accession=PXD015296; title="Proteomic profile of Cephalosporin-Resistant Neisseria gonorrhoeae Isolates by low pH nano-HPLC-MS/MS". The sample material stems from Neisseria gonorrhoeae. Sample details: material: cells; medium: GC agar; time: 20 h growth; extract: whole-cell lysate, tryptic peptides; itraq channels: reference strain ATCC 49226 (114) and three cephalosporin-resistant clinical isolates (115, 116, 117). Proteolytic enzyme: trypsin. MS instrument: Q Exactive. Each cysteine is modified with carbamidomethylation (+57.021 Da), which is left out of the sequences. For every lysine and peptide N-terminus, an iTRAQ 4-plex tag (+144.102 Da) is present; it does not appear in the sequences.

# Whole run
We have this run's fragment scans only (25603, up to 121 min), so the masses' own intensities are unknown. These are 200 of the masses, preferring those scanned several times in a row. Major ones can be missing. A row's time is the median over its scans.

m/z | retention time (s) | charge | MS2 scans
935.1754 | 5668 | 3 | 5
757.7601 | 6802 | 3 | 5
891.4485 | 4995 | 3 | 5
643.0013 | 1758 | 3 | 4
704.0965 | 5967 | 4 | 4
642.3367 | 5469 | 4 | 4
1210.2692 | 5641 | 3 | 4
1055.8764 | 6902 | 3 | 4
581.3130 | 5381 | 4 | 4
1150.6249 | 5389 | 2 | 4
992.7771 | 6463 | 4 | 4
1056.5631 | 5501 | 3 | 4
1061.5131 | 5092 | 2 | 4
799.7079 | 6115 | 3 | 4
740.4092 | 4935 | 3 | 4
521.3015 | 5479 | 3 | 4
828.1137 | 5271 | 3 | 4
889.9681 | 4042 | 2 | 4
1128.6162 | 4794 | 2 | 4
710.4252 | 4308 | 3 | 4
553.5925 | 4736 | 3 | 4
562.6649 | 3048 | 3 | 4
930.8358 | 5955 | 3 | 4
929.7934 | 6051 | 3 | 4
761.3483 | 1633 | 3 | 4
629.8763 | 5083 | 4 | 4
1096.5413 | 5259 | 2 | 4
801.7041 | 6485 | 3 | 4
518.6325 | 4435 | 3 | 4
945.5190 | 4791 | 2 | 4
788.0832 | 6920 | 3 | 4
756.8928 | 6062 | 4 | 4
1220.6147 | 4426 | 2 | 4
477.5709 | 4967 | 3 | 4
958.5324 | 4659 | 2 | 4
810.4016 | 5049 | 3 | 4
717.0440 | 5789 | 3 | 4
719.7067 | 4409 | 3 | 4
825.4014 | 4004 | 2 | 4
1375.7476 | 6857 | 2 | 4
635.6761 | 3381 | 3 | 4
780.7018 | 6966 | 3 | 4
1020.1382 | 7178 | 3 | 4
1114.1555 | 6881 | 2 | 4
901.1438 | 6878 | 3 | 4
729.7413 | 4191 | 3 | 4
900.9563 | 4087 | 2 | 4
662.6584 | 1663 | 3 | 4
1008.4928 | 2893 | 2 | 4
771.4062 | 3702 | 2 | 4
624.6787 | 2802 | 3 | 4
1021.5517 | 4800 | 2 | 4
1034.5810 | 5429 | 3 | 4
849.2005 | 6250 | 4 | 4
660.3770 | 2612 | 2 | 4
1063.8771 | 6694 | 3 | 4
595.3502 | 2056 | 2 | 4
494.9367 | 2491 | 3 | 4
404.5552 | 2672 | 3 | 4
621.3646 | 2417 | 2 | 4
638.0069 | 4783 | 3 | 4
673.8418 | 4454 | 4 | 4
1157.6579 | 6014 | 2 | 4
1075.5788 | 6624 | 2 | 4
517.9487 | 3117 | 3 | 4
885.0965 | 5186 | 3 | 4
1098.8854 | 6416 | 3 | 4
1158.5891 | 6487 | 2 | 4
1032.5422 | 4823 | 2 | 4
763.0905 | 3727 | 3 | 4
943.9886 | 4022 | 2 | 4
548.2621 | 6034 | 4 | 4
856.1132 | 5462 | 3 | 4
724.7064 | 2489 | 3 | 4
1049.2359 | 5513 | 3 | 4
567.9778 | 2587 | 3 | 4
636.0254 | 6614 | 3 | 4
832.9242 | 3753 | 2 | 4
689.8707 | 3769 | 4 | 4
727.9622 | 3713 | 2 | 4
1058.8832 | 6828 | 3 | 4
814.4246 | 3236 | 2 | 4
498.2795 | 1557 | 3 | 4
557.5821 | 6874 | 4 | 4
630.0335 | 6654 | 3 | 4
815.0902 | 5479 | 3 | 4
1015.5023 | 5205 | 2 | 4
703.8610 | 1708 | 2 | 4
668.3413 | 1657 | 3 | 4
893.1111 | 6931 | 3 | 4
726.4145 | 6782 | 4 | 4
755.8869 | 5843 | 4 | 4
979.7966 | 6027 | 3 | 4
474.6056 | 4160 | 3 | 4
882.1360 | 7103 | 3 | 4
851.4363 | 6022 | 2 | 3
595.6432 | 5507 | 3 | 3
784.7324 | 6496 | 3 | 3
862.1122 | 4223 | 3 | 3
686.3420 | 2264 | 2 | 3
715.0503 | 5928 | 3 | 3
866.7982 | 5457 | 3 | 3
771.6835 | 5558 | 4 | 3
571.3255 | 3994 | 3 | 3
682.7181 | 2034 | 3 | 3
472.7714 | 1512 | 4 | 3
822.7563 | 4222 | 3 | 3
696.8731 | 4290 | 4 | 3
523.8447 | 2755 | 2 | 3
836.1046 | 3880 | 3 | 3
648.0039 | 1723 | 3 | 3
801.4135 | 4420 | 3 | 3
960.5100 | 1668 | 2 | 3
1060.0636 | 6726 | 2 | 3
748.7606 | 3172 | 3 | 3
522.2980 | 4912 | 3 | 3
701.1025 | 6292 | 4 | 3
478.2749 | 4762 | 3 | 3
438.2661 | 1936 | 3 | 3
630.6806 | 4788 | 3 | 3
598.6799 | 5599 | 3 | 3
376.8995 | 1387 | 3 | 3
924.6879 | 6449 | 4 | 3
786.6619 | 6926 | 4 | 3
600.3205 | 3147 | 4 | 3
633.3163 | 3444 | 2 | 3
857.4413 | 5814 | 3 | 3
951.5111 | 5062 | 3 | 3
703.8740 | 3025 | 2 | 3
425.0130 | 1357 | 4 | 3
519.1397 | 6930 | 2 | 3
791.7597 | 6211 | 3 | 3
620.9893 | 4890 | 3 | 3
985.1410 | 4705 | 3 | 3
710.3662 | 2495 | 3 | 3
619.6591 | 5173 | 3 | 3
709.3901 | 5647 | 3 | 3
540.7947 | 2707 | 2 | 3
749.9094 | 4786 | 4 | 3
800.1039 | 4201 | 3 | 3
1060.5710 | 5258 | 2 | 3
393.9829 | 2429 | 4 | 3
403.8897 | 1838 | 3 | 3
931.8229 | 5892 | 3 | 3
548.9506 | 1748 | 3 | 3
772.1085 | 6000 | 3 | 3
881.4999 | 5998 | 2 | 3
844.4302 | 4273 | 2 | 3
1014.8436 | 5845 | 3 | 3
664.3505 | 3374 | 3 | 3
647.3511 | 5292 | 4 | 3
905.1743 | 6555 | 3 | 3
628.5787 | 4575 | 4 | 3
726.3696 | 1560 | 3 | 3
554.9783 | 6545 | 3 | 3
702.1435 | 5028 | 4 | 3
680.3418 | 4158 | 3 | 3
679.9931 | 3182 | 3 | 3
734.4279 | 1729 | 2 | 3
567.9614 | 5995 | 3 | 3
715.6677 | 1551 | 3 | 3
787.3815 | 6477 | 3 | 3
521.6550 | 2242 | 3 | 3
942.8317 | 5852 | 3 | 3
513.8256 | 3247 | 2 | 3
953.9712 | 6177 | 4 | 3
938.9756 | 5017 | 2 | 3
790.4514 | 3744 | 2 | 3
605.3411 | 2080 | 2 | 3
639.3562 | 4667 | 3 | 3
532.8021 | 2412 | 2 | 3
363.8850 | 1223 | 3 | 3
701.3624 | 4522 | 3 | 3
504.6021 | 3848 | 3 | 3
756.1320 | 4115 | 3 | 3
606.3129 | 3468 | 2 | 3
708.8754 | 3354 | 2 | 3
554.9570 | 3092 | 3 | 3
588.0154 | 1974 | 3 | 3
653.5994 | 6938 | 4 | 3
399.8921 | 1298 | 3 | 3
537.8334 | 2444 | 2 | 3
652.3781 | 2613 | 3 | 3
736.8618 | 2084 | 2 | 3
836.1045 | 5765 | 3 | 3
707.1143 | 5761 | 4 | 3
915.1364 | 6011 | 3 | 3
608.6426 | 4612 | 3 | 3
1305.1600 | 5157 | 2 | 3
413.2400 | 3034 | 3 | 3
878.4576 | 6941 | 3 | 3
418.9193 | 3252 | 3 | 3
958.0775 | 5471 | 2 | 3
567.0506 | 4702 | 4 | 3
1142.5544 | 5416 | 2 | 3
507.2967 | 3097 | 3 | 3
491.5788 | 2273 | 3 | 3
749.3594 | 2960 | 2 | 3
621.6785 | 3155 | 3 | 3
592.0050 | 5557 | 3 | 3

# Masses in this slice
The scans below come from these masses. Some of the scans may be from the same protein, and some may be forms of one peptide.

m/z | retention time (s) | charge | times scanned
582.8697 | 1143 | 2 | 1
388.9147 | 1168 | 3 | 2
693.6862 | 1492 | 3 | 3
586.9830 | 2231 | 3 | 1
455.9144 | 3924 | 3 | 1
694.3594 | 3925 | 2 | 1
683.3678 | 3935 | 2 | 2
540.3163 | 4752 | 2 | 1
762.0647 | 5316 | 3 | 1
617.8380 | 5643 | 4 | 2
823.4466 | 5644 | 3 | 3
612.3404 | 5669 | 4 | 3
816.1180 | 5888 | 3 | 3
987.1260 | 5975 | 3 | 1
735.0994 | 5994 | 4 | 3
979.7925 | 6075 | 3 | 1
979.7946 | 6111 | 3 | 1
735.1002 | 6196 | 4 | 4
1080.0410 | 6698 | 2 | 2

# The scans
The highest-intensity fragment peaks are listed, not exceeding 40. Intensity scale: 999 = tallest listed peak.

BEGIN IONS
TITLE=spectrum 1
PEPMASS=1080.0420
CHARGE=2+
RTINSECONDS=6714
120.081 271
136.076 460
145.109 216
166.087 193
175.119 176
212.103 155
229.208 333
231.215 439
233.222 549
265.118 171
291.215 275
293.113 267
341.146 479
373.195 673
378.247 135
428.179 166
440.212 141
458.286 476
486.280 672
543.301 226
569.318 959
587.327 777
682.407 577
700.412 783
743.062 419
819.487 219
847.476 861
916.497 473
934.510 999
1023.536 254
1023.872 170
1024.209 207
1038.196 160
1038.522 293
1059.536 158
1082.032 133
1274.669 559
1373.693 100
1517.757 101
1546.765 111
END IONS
Peptide matches: {"GGNITLFSPNEVSGLYEAF": "99%"}
From: Ribonucleoside-diphosphate reductase (nrdA, A0AB74ELA1)
Annotation:
  120.08 imm. F
  136.08 imm. Y
  145.11 whole tag
  166.09 y1
  212.10 internal PN
  265.12 internal YE-CO
  293.11 internal YE
  341.15 internal PNE
  373.20 b3
  428.18 internal SPNE
  440.21 internal PNEV
  458.29 a4
  486.28 b4
  569.32 b5-H2O
  587.33 b5
  682.41 b6-H2O
  700.41 b6
  819.49 a7
  847.48 b7
  916.50 b8-H2O
  934.51 b8
  1517.76 b14

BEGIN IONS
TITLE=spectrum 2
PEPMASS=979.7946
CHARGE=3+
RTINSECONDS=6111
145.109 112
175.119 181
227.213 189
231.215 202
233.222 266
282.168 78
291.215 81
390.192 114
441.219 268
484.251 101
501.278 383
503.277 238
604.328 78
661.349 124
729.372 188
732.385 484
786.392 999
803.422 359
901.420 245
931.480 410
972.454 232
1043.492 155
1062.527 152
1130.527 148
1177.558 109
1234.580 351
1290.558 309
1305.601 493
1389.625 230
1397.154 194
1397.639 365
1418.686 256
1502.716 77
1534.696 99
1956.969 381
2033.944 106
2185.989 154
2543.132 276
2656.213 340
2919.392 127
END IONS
Peptide matches: {"NMITGAAQM(+15.99)DGAILVCSAADGPMPQTR with an M+1 precursor": "90%"}
From: Elongation factor Tu (tuf1, Q5F5Q8) (or a close relative)
Annotation:
  145.11 whole tag
  175.12 y1
  390.19 b2
  484.25 y4-NH3
  501.28 y4
  503.28 b3
  604.33 b4
  661.35 b5
  729.37 y6
  732.39 b6
  786.39 y7
  803.42 b7
  901.42 y8
  931.48 b8
  972.45 y9
  1043.49 y10
  1130.53 y11
  1290.56 y12
  1389.63 y13
  1502.72 y14

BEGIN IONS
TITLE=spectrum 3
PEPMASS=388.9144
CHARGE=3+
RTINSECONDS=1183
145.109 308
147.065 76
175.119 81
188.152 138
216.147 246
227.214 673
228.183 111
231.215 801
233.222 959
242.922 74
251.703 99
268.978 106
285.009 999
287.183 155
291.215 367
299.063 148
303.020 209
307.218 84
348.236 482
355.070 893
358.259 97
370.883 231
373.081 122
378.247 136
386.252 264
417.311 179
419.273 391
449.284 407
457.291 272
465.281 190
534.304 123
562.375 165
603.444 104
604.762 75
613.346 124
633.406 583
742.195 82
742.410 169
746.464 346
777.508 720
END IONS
Peptide matches: {"KLTDAGK": "50%", "KITDAGK": "50%"}
From: Ribonucleoside-diphosphate reductase (nrdA, A0AB74ELA1)
Annotation (top candidate):
  145.11 whole tag
  291.22 y1
  307.22 b3-H2O²⁺
  348.24 y2
  417.31 b1
  419.27 y3
  534.30 y4
  603.44 a3
  746.46 b4

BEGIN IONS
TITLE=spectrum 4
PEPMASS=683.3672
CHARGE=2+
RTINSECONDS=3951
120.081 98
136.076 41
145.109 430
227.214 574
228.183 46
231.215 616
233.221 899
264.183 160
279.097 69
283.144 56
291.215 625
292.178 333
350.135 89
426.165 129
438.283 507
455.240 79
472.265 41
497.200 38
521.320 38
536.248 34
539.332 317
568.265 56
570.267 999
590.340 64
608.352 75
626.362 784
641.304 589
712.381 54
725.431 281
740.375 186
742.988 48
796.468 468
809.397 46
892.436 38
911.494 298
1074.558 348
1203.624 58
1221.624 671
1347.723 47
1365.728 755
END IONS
Peptide matches: {"FYDAVSTFK": "99%"}
From: Ribonucleoside-diphosphate reductase (nrdA, A0AB74ELA1)
Annotation:
  120.08 imm. F
  136.08 imm. Y
  145.11 whole tag
  264.18 a1
  279.10 internal YD
  291.22 y1
  292.18 b1
  350.14 internal YDA
  438.28 y2
  455.24 b2
  521.32 y3-H2O
  539.33 y3
  570.27 b3
  608.35 y4-H2O
  626.36 y4
  641.30 b4
  712.38 a5
  725.43 y5
  740.38 b5
  796.47 y6
  809.40 b6-H2O
  911.49 y7
  1074.56 y8
  1365.73 precursor

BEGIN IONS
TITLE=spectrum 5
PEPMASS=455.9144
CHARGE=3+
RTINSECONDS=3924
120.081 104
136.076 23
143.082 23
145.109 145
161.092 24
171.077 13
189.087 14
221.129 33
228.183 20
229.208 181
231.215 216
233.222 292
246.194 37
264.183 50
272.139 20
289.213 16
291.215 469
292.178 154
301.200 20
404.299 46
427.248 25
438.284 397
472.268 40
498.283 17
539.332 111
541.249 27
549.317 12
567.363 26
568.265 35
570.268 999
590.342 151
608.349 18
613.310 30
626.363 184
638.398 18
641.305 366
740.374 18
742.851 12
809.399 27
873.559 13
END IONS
Same neutral mass as scan 4, in a different charge state and at about the same time. Recurring here: that scan's b1, b3, b4, b5, y1, y2, y3 and y4.
Peptide matches: {"FYDAVSTFK": "99%"}
From: Ribonucleoside-diphosphate reductase (nrdA, A0AB74ELA1)
Annotation:
  120.08 imm. F
  136.08 imm. Y
  145.11 whole tag
  161.09 internal ST-CO
  171.08 internal ST-H2O
  189.09 internal ST
  264.18 a1
  291.22 y1
  292.18 b1
  427.25 a2
  438.28 y2
  539.33 y3
  570.27 b3
  608.35 y4-H2O
  613.31 a4
  626.36 y4
  641.31 b4
  740.37 b5
  809.40 b6-H2O

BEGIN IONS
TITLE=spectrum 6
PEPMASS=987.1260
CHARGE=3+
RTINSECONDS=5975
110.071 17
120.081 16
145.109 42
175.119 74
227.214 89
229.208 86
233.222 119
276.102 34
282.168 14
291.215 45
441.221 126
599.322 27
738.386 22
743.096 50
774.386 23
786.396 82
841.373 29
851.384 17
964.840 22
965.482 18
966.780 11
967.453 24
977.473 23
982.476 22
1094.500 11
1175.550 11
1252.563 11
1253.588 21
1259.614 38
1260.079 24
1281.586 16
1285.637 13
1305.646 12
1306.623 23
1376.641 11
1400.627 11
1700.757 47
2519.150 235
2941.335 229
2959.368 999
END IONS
Peptide matches: {"HILEDYSREEFDELNAYIDHER + a sodium ion in place of a proton (+21.982 Da) (site open)": "40%"}
From: Ribonucleoside-diphosphate reductase (nrdA, A0AB74ELA1), if the peptide is right
Annotation:
  110.07 imm. H
  120.08 imm. F
  145.11 whole tag
  175.12 y1
  282.17 b1
  441.22 y3
  774.39 b5
  1259.61 y10
  1260.08 b19²⁺
  1700.76 b12
  2519.15 b19
  2959.37 precursor

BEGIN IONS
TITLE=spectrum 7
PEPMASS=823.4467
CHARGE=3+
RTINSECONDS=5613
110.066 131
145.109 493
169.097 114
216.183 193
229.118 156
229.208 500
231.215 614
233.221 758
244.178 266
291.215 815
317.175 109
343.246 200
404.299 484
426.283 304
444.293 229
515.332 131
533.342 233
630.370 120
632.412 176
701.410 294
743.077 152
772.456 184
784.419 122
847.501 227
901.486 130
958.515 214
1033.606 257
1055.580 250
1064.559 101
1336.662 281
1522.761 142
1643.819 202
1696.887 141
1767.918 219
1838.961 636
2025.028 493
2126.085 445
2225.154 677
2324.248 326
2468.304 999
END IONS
Peptide matches: {"VVTWAAEGLENVSVSQVELK with a sodium ion in place of a proton (+21.982 Da) (unlocalised)": "90%"}
From: Ribonucleoside-diphosphate reductase (nrdA, A0AB74ELA1)
Annotation:
  145.11 whole tag
  216.18 a1
  229.12 internal VE
  244.18 b1
  291.22 y1
  343.25 b2
  404.30 y2
  426.28 b3-H2O
  444.29 b3
  515.33 y3-H2O
  533.34 y3
  630.37 b4
  632.41 y4
  701.41 b5
  784.42 y13²⁺
  847.50 y6
  901.49 b7
  958.52 b8
  1033.61 y8
  1336.66 b11
  1522.76 b13
  1696.89 y14
  1767.92 y15
  1838.96 y16
  2025.03 y17
  2126.09 y18
  2225.15 y19

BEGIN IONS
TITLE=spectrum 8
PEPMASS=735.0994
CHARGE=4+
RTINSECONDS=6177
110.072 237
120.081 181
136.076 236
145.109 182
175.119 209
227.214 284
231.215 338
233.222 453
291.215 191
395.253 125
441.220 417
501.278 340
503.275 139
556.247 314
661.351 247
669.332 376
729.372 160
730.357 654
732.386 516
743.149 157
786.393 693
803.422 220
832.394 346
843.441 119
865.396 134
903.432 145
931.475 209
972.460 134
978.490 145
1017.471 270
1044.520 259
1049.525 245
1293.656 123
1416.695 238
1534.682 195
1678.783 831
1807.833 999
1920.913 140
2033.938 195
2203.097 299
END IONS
Peptide matches: {"HILEDYSREEFDELNAYIDHER": "99%"}
From: Ribonucleoside-diphosphate reductase (nrdA, A0AB74ELA1)
Annotation:
  110.07 imm. H
  120.08 imm. F
  136.08 imm. Y
  145.11 whole tag
  175.12 y1
  395.25 b2
  441.22 y3
  556.25 y4
  669.33 y5
  832.39 y6
  903.43 y7
  1017.47 y8
  1416.70 b10
  1678.78 b12
  1807.83 b13
  1920.91 b14

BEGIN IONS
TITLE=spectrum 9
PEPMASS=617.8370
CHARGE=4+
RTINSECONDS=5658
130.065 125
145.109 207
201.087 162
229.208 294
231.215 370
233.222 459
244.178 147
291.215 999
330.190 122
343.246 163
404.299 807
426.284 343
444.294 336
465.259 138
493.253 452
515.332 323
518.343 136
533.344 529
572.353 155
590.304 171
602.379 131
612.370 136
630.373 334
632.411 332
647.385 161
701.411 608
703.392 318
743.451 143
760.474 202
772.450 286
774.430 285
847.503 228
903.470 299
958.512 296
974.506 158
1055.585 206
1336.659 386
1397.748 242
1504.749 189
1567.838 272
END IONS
The same neutral mass as scan 7, at another charge. Shared peaks include that scan's b5, b8, b11, y1, y2, y3, y4 and y6.
Peptide matches: {"VVTWAAEGLENVSVSQVELK with a sodium ion in place of a proton (+21.982 Da) (unlocalised)": "90%"}
From: Ribonucleoside-diphosphate reductase (nrdA, A0AB74ELA1)
Annotation:
  145.11 whole tag
  201.09 internal AE
  244.18 b1
  291.22 y1
  343.25 b2
  404.30 y2
  426.28 b3-H2O
  444.29 b3
  515.33 y3-H2O
  533.34 y3
  602.38 a4
  630.37 b4
  632.41 y4
  701.41 b5
  760.47 y5
  772.45 b6
  847.50 y6
  958.51 b8
  1336.66 b11
  1397.75 y11
  1504.75 b13-H2O
  1567.84 y13

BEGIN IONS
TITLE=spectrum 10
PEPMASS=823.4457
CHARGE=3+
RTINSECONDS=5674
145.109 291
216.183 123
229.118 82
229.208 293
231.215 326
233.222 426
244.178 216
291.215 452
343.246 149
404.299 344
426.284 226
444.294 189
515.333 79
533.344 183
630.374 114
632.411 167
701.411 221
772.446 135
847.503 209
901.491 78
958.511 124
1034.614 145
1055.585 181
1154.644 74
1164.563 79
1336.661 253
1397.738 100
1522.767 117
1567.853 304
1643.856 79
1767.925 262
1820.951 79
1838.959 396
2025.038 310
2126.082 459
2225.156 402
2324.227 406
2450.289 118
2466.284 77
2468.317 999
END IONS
The same precursor as scan 7. Shared peaks include scan 7's y3, y4, y6, y15, y16, y17, y18 and y19.
Peptide matches: {"VVTWAAEGLENVSVSQVELK + a sodium ion in place of a proton (+21.982 Da) (site open)": "90%"}
From: Ribonucleoside-diphosphate reductase (nrdA, A0AB74ELA1)
Annotation:
  145.11 whole tag
  216.18 a1
  229.12 internal VE
  244.18 b1
  291.22 y1
  343.25 b2
  404.30 y2
  426.28 b3-H2O
  444.29 b3
  515.33 y3-H2O
  533.34 y3
  630.37 b4
  632.41 y4
  701.41 b5
  772.45 b6
  847.50 y6
  901.49 b7
  958.51 b8
  1336.66 b11
  1397.74 y11
  1522.77 b13
  1567.85 y13
  1767.93 y15
  1820.95 y16-H2O
  1838.96 y16
  2025.04 y17
  2126.08 y18
  2225.16 y19
  2468.32 precursor

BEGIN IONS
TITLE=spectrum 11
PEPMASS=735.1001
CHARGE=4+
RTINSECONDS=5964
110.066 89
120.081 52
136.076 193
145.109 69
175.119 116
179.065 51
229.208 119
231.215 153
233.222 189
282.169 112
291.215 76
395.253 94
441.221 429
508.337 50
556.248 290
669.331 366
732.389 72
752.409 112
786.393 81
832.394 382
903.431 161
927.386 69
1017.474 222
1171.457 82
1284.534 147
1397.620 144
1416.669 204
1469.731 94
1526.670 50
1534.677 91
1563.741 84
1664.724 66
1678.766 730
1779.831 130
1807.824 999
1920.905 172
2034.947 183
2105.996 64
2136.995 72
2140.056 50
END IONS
The same precursor as scan 8, but 4 min earlier. The peaks in common include scan 8's b14, y1, y3, y4, y5, y6, y7 and y8.
Peptide matches: {"HILEDYSREEFDELNAYIDHER": "99%"}
From: Ribonucleoside-diphosphate reductase (nrdA, A0AB74ELA1)
Annotation:
  120.08 imm. F
  136.08 imm. Y
  145.11 whole tag
  175.12 y1
  282.17 b1
  395.25 b2
  441.22 y3
  508.34 b3
  556.25 y4
  669.33 y5
  752.41 b5
  832.39 y6
  903.43 y7
  1017.47 y8
  1563.74 b11
  1678.77 b12
  1779.83 a13
  1807.82 b13
  1920.91 b14
  2034.95 b15
  2106.00 b16

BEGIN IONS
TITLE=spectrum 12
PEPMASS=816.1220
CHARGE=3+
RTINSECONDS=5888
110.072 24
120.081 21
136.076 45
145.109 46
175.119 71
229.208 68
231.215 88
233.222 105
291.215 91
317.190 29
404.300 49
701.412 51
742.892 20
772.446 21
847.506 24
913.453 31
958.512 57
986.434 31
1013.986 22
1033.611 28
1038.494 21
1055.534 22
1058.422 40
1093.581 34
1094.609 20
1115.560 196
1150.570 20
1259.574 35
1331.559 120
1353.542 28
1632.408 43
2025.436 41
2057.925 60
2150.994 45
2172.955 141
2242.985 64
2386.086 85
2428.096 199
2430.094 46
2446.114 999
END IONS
Compared with scan 10, this peptide measures about 21.97 Da lighter. The peaks in common include that scan's b5, b6, b8, y1, y2 and y6.
Peptide matches: {"VVTWAAEGLENVSVSQVELK": "90%"}
From: Ribonucleoside-diphosphate reductase (nrdA, A0AB74ELA1)
Annotation:
  145.11 whole tag
  291.22 y1
  404.30 y2
  701.41 b5
  772.45 b6
  847.51 y6
  958.51 b8
  1033.61 y8
  1093.58 y19-NH3²⁺

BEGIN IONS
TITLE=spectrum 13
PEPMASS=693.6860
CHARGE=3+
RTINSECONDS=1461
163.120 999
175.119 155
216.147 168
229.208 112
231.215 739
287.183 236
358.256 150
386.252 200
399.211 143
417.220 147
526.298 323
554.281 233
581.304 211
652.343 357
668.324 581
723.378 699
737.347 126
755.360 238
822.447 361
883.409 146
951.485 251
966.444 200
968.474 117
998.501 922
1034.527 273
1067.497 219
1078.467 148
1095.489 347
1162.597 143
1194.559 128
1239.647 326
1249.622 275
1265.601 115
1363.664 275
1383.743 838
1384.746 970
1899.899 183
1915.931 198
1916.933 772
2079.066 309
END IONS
Peptide matches: unidentified

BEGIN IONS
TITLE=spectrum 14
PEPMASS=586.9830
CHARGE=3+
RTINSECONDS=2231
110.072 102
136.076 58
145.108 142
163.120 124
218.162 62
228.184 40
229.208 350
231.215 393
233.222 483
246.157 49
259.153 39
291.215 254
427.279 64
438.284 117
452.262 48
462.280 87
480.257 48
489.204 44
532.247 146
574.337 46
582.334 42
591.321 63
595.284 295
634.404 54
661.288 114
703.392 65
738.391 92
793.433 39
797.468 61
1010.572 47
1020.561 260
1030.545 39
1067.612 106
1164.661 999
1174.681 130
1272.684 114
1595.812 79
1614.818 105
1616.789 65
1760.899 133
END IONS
Peptide matches: {"TAYDPGKFEGNK": "99%"}
From: Ribonucleoside-diphosphate reductase (nrdA, A0AB74ELA1)
Annotation:
  136.08 imm. Y
  145.11 whole tag
  218.16 a1
  246.16 b1
  291.22 y1
  427.28 internal PGK
  452.26 a3
  462.28 y3
  480.26 b3
  591.32 y4
  595.28 b4
  703.39 internal PGKFE
  738.39 y5
  1067.61 y7
  1164.66 y8

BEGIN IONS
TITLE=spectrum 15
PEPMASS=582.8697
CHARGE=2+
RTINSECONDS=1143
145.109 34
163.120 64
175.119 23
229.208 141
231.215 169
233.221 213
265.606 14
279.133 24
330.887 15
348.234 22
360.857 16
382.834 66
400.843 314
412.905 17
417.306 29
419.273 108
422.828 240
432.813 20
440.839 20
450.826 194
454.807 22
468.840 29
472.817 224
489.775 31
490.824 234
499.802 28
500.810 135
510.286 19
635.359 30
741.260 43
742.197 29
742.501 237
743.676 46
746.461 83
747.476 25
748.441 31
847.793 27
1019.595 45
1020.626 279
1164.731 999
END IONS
Peptide matches: {"KLTDAGK": "45%", "KITDAGK": "45%"}
From: Ribonucleoside-diphosphate reductase (nrdA, A0AB74ELA1)
Annotation (top candidate):
  145.11 whole tag
  348.23 y2
  417.31 b1
  419.27 y3
  635.36 y5
  746.46 b4
  748.44 y6
  1164.73 precursor

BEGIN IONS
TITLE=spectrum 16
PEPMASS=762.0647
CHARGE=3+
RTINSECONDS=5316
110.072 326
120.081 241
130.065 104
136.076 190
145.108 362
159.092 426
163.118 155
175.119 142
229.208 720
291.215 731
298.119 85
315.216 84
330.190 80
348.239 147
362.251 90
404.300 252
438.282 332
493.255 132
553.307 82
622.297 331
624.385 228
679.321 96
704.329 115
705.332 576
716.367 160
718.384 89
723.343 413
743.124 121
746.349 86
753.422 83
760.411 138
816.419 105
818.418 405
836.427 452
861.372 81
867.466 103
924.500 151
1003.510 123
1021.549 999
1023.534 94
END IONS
Peptide matches: {"NAYETLWQLPGNEGYLK": "99%"}
From: Ribonucleoside-diphosphate reductase (nrdA, A0AB74ELA1)
Annotation:
  136.08 imm. Y
  145.11 whole tag
  159.09 imm. W
  291.22 y1
  330.19 b2
  404.30 y2
  493.26 b3
  622.30 b4
  624.39 y4
  705.33 b5-H2O
  716.37 y11-NH3²⁺
  723.34 b5
  753.42 y5
  818.42 b6-H2O
  836.43 b6
  867.47 y6
  924.50 y7
  1021.55 y8

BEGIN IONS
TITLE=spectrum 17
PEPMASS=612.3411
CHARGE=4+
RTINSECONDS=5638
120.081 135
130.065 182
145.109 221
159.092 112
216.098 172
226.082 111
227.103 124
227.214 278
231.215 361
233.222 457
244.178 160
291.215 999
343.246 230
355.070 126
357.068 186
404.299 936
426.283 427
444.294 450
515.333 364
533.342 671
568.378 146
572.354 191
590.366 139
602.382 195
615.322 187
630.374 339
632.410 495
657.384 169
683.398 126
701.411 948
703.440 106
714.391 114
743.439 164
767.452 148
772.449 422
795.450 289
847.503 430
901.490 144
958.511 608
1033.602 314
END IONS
The same neutral mass as scan 12, in a different charge state, but 4 min earlier. Recurring here: scan 12's b5, b6, b8, y1, y2, y6 and y8.
Peptide matches: {"VVTWAAEGLENVSVSQVELK": "99%"}
From: Ribonucleoside-diphosphate reductase (nrdA, A0AB74ELA1)
Annotation:
  145.11 whole tag
  159.09 imm. W
  216.10 internal SQ
  244.18 b1
  291.22 y1
  343.25 b2
  404.30 y2
  426.28 b3-H2O
  444.29 b3
  515.33 y3-H2O
  533.34 y3
  602.38 a4
  630.37 b4
  632.41 y4
  683.40 b5-H2O
  701.41 b5
  743.44 y5-NH3
  772.45 b6
  847.50 y6
  901.49 b7
  958.51 b8
  1033.60 y8

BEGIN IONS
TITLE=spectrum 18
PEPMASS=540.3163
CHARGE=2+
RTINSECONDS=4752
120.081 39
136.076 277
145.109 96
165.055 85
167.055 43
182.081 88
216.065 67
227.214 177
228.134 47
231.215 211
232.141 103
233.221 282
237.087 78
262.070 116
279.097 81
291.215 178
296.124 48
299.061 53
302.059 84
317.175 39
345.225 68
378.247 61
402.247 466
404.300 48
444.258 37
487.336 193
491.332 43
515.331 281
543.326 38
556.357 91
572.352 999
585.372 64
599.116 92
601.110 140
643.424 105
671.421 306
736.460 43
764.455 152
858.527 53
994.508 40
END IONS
Peptide matches: {"SLGIGVINY": "99%"}
From: Ribonucleoside-diphosphate reductase (nrdA, A0AB74ELA1)
Annotation:
  136.08 imm. Y
  145.11 whole tag
  182.08 y1
  228.13 internal IN
  232.14 b1
  279.10 y2-NH3
  296.12 y2
  345.23 b2
  402.25 b3
  487.34 a4
  515.33 b4
  572.35 b5
  643.42 a6
  671.42 b6

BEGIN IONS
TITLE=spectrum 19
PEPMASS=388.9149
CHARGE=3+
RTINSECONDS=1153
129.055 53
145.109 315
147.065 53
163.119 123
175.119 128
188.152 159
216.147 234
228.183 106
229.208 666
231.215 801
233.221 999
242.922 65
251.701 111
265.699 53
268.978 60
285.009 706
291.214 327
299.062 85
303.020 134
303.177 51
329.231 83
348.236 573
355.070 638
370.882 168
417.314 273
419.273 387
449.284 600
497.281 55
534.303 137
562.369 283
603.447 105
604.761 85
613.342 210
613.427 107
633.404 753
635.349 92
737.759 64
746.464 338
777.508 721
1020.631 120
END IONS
Peptide matches: {"KLTDAGK": "50%", "KITDAGK": "50%"}
From: Ribonucleoside-diphosphate reductase (nrdA, A0AB74ELA1)
Annotation (top candidate):
  145.11 whole tag
  265.70 b2²⁺
  291.21 y1
  348.24 y2
  419.27 y3
  534.30 y4
  603.45 a3
  613.43 b3-H2O
  635.35 y5
  746.46 b4

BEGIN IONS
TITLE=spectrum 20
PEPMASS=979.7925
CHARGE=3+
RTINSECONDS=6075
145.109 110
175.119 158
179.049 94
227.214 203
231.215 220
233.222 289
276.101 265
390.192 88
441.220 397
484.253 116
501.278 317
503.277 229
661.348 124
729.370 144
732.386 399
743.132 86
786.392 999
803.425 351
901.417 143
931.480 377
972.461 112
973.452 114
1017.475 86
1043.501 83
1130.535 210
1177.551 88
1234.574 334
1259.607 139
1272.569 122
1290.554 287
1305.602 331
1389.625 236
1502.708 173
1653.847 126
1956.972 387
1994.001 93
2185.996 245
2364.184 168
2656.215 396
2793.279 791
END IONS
Same neutral mass as scan 8, at another charge, but 2 min earlier. Recurring here: that scan's y1, y3 and y8.
Peptide matches: {"HILEDYSREEFDELNAYIDHER": "90%"}
From: Ribonucleoside-diphosphate reductase (nrdA, A0AB74ELA1)
Annotation:
  145.11 whole tag
  175.12 y1
  441.22 y3
  1017.48 y8
  1259.61 y10
  2186.00 y17
  2656.22 y21
Probable second peptide in the scan: NMITGAAQM(+15.99)DGAILVCSAADGPMPQTR (3+, m/z 979.47): b2 390.19, y4 501.28, b3 503.28, b5 661.35, y6 729.37, b6 732.39, y7 786.39, b7 803.43, y8 901.42, b8 931.48, y9 972.46, y10 1043.50, y12 1290.55, y13 1389.63, y14 1502.71

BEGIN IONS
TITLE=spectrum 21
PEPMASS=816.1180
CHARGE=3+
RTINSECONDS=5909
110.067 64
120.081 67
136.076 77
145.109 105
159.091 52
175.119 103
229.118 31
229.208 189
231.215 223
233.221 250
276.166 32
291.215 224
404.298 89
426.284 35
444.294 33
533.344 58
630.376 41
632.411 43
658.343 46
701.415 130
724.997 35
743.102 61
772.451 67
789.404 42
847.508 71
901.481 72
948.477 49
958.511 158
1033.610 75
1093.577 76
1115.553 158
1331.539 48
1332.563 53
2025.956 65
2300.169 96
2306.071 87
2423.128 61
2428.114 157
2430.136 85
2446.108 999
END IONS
The same neutral mass as scan 17, at another charge, but 5 min later. The peaks in common include that scan's b7, b8, y1, y2, y3, y4, y6 and y8.
Peptide matches: {"VVTWAAEGLENVSVSQVELK": "99%"}
From: Ribonucleoside-diphosphate reductase (nrdA, A0AB74ELA1)
Annotation:
  145.11 whole tag
  159.09 imm. W
  291.22 y1
  404.30 y2
  426.28 b3-H2O
  444.29 b3
  533.34 y3
  630.38 b4
  632.41 y4
  701.42 b5
  772.45 b6
  847.51 y6
  901.48 b7
  958.51 b8
  1033.61 y8
  1093.58 y19-NH3²⁺

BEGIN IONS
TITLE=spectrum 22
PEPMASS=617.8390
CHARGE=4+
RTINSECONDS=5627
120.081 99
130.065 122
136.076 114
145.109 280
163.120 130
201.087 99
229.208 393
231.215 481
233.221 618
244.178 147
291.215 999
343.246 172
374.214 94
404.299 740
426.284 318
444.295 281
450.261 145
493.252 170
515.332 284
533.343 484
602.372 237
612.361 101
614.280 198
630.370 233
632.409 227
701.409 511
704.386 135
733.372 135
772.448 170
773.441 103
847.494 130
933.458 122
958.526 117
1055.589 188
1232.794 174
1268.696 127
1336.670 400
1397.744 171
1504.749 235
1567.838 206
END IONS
Same precursor as scan 9. Recurring here: scan 9's b11, y1, y2, y3, y4, y6, y11 and y13.
Peptide matches: {"VVTWAAEGLENVSVSQVELK plus a sodium ion in place of a proton (+21.982 Da), site not determined": "90%"}
From: Ribonucleoside-diphosphate reductase (nrdA, A0AB74ELA1)
Annotation:
  145.11 whole tag
  201.09 internal AE
  244.18 b1
  291.22 y1
  343.25 b2
  404.30 y2
  426.28 b3-H2O
  444.30 b3
  515.33 y3-H2O
  533.34 y3
  612.36 b4-H2O
  630.37 b4
  632.41 y4
  701.41 b5
  772.45 b6
  847.49 y6
  1336.67 b11
  1397.74 y11
  1504.75 b13-H2O
  1567.84 y13

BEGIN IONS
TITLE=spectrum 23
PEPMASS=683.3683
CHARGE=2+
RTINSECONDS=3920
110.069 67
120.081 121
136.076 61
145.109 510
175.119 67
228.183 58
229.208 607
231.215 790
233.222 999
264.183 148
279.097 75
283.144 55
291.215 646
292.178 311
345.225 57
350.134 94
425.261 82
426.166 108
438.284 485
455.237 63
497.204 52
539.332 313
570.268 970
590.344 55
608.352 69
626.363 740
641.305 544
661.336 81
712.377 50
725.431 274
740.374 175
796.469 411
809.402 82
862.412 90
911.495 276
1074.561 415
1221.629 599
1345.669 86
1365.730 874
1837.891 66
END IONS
The same neutral mass as scan 5, at another charge and at about the same time. Recurring here: scan 5's b1, b3, b4, b5, y1, y2, y3 and y4.
Peptide matches: {"FYDAVSTFK": "99%"}
From: Ribonucleoside-diphosphate reductase (nrdA, A0AB74ELA1)
Annotation:
  120.08 imm. F
  136.08 imm. Y
  145.11 whole tag
  264.18 a1
  279.10 internal YD
  291.22 y1
  292.18 b1
  350.13 internal YDA
  438.28 y2
  455.24 b2
  539.33 y3
  570.27 b3
  608.35 y4-H2O
  626.36 y4
  641.31 b4
  712.38 a5
  725.43 y5
  740.37 b5
  796.47 y6
  809.40 b6-H2O
  911.50 y7
  1074.56 y8
  1365.73 precursor

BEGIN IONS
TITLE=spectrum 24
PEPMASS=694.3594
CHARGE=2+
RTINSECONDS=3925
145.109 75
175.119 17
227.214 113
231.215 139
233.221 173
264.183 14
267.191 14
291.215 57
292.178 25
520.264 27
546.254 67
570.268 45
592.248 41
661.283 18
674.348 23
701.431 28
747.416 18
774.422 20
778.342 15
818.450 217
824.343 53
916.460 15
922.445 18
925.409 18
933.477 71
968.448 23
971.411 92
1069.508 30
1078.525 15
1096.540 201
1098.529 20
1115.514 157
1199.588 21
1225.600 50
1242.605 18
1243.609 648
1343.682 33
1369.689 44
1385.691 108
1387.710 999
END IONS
Peptide matches: no reliable match

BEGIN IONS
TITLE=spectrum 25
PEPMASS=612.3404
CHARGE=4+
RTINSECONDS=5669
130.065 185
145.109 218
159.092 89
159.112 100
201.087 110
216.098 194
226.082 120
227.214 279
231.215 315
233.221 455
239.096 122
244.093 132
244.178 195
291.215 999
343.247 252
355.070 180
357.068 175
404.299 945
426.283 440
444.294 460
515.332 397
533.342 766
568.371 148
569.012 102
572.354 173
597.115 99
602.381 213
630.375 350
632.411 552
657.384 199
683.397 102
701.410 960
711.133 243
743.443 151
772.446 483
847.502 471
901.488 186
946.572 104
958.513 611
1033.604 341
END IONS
The same neutral mass as scan 21, in a different charge state, but 4 min earlier. Recurring here: that scan's b7, b8, y1, y2, y3, y4, y6 and y8.
Peptide matches: {"VVTWAAEGLENVSVSQVELK": "99%"}
From: Ribonucleoside-diphosphate reductase (nrdA, A0AB74ELA1)
Annotation:
  145.11 whole tag
  159.09 imm. W
  201.09 internal AE
  216.10 internal SQ
  226.08 internal EN-H2O
  244.09 internal EN
  244.18 b1
  291.22 y1
  343.25 b2
  404.30 y2
  426.28 b3-H2O
  444.29 b3
  515.33 y3-H2O
  533.34 y3
  602.38 a4
  630.38 b4
  632.41 y4
  683.40 b5-H2O
  701.41 b5
  743.44 y5-NH3
  772.45 b6
  847.50 y6
  901.49 b7
  946.57 y7
  958.51 b8
  1033.60 y8

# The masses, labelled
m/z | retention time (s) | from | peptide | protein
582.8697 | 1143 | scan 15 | KLTDAGK (I or L uncertain) | nrdA
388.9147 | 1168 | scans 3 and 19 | KLTDAGK (I or L uncertain) | nrdA
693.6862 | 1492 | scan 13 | no label | -
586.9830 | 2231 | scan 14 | TAYDPGKFEGNK | nrdA
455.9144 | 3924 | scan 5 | FYDAVSTFK | nrdA
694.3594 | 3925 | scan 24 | no label | -
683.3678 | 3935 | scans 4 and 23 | FYDAVSTFK | nrdA
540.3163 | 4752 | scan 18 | SLGIGVINY | nrdA
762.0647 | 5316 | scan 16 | NAYETLWQLPGNEGYLK | nrdA
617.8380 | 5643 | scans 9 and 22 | VVTWAAEGLENVSVSQVELK plus a sodium ion in place of a proton (+21.982 Da), site not determined | nrdA
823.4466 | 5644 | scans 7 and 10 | VVTWAAEGLENVSVSQVELK with a sodium ion in place of a proton (+21.982 Da) (unlocalised) | nrdA
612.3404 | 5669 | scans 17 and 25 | VVTWAAEGLENVSVSQVELK | nrdA
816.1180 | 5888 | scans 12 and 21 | VVTWAAEGLENVSVSQVELK | nrdA
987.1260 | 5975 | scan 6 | HILEDYSREEFDELNAYIDHER, carrying a sodium ion in place of a proton (+21.982 Da) at an undetermined site (only a guess) | nrdA, if the peptide is right
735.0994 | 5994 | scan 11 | HILEDYSREEFDELNAYIDHER | nrdA
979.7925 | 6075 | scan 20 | HILEDYSREEFDELNAYIDHER | nrdA
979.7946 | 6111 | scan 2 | NMITGAAQM(+15.99)DGAILVCSAADGPMPQTR with an M+1 precursor | tuf1 (or a close relative)
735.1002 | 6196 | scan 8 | HILEDYSREEFDELNAYIDHER | nrdA
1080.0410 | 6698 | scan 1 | GGNITLFSPNEVSGLYEAF | nrdA

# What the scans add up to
- Scans 1, 3, 4, 5, 7, 8, 9, 10, 11, 12, 14, 15, 16, 17, 18, 19, 20, 21, 22, 23 and 25: 8 peptides of Ribonucleoside-diphosphate reductase (nrdA, A0AB74ELA1). These scans cover residues 32-51, 115-121, 125-146, 203-211, 357-375, 519-527, 671-687 and 704-715 of its 764 residues. Scan 6 may belong here too.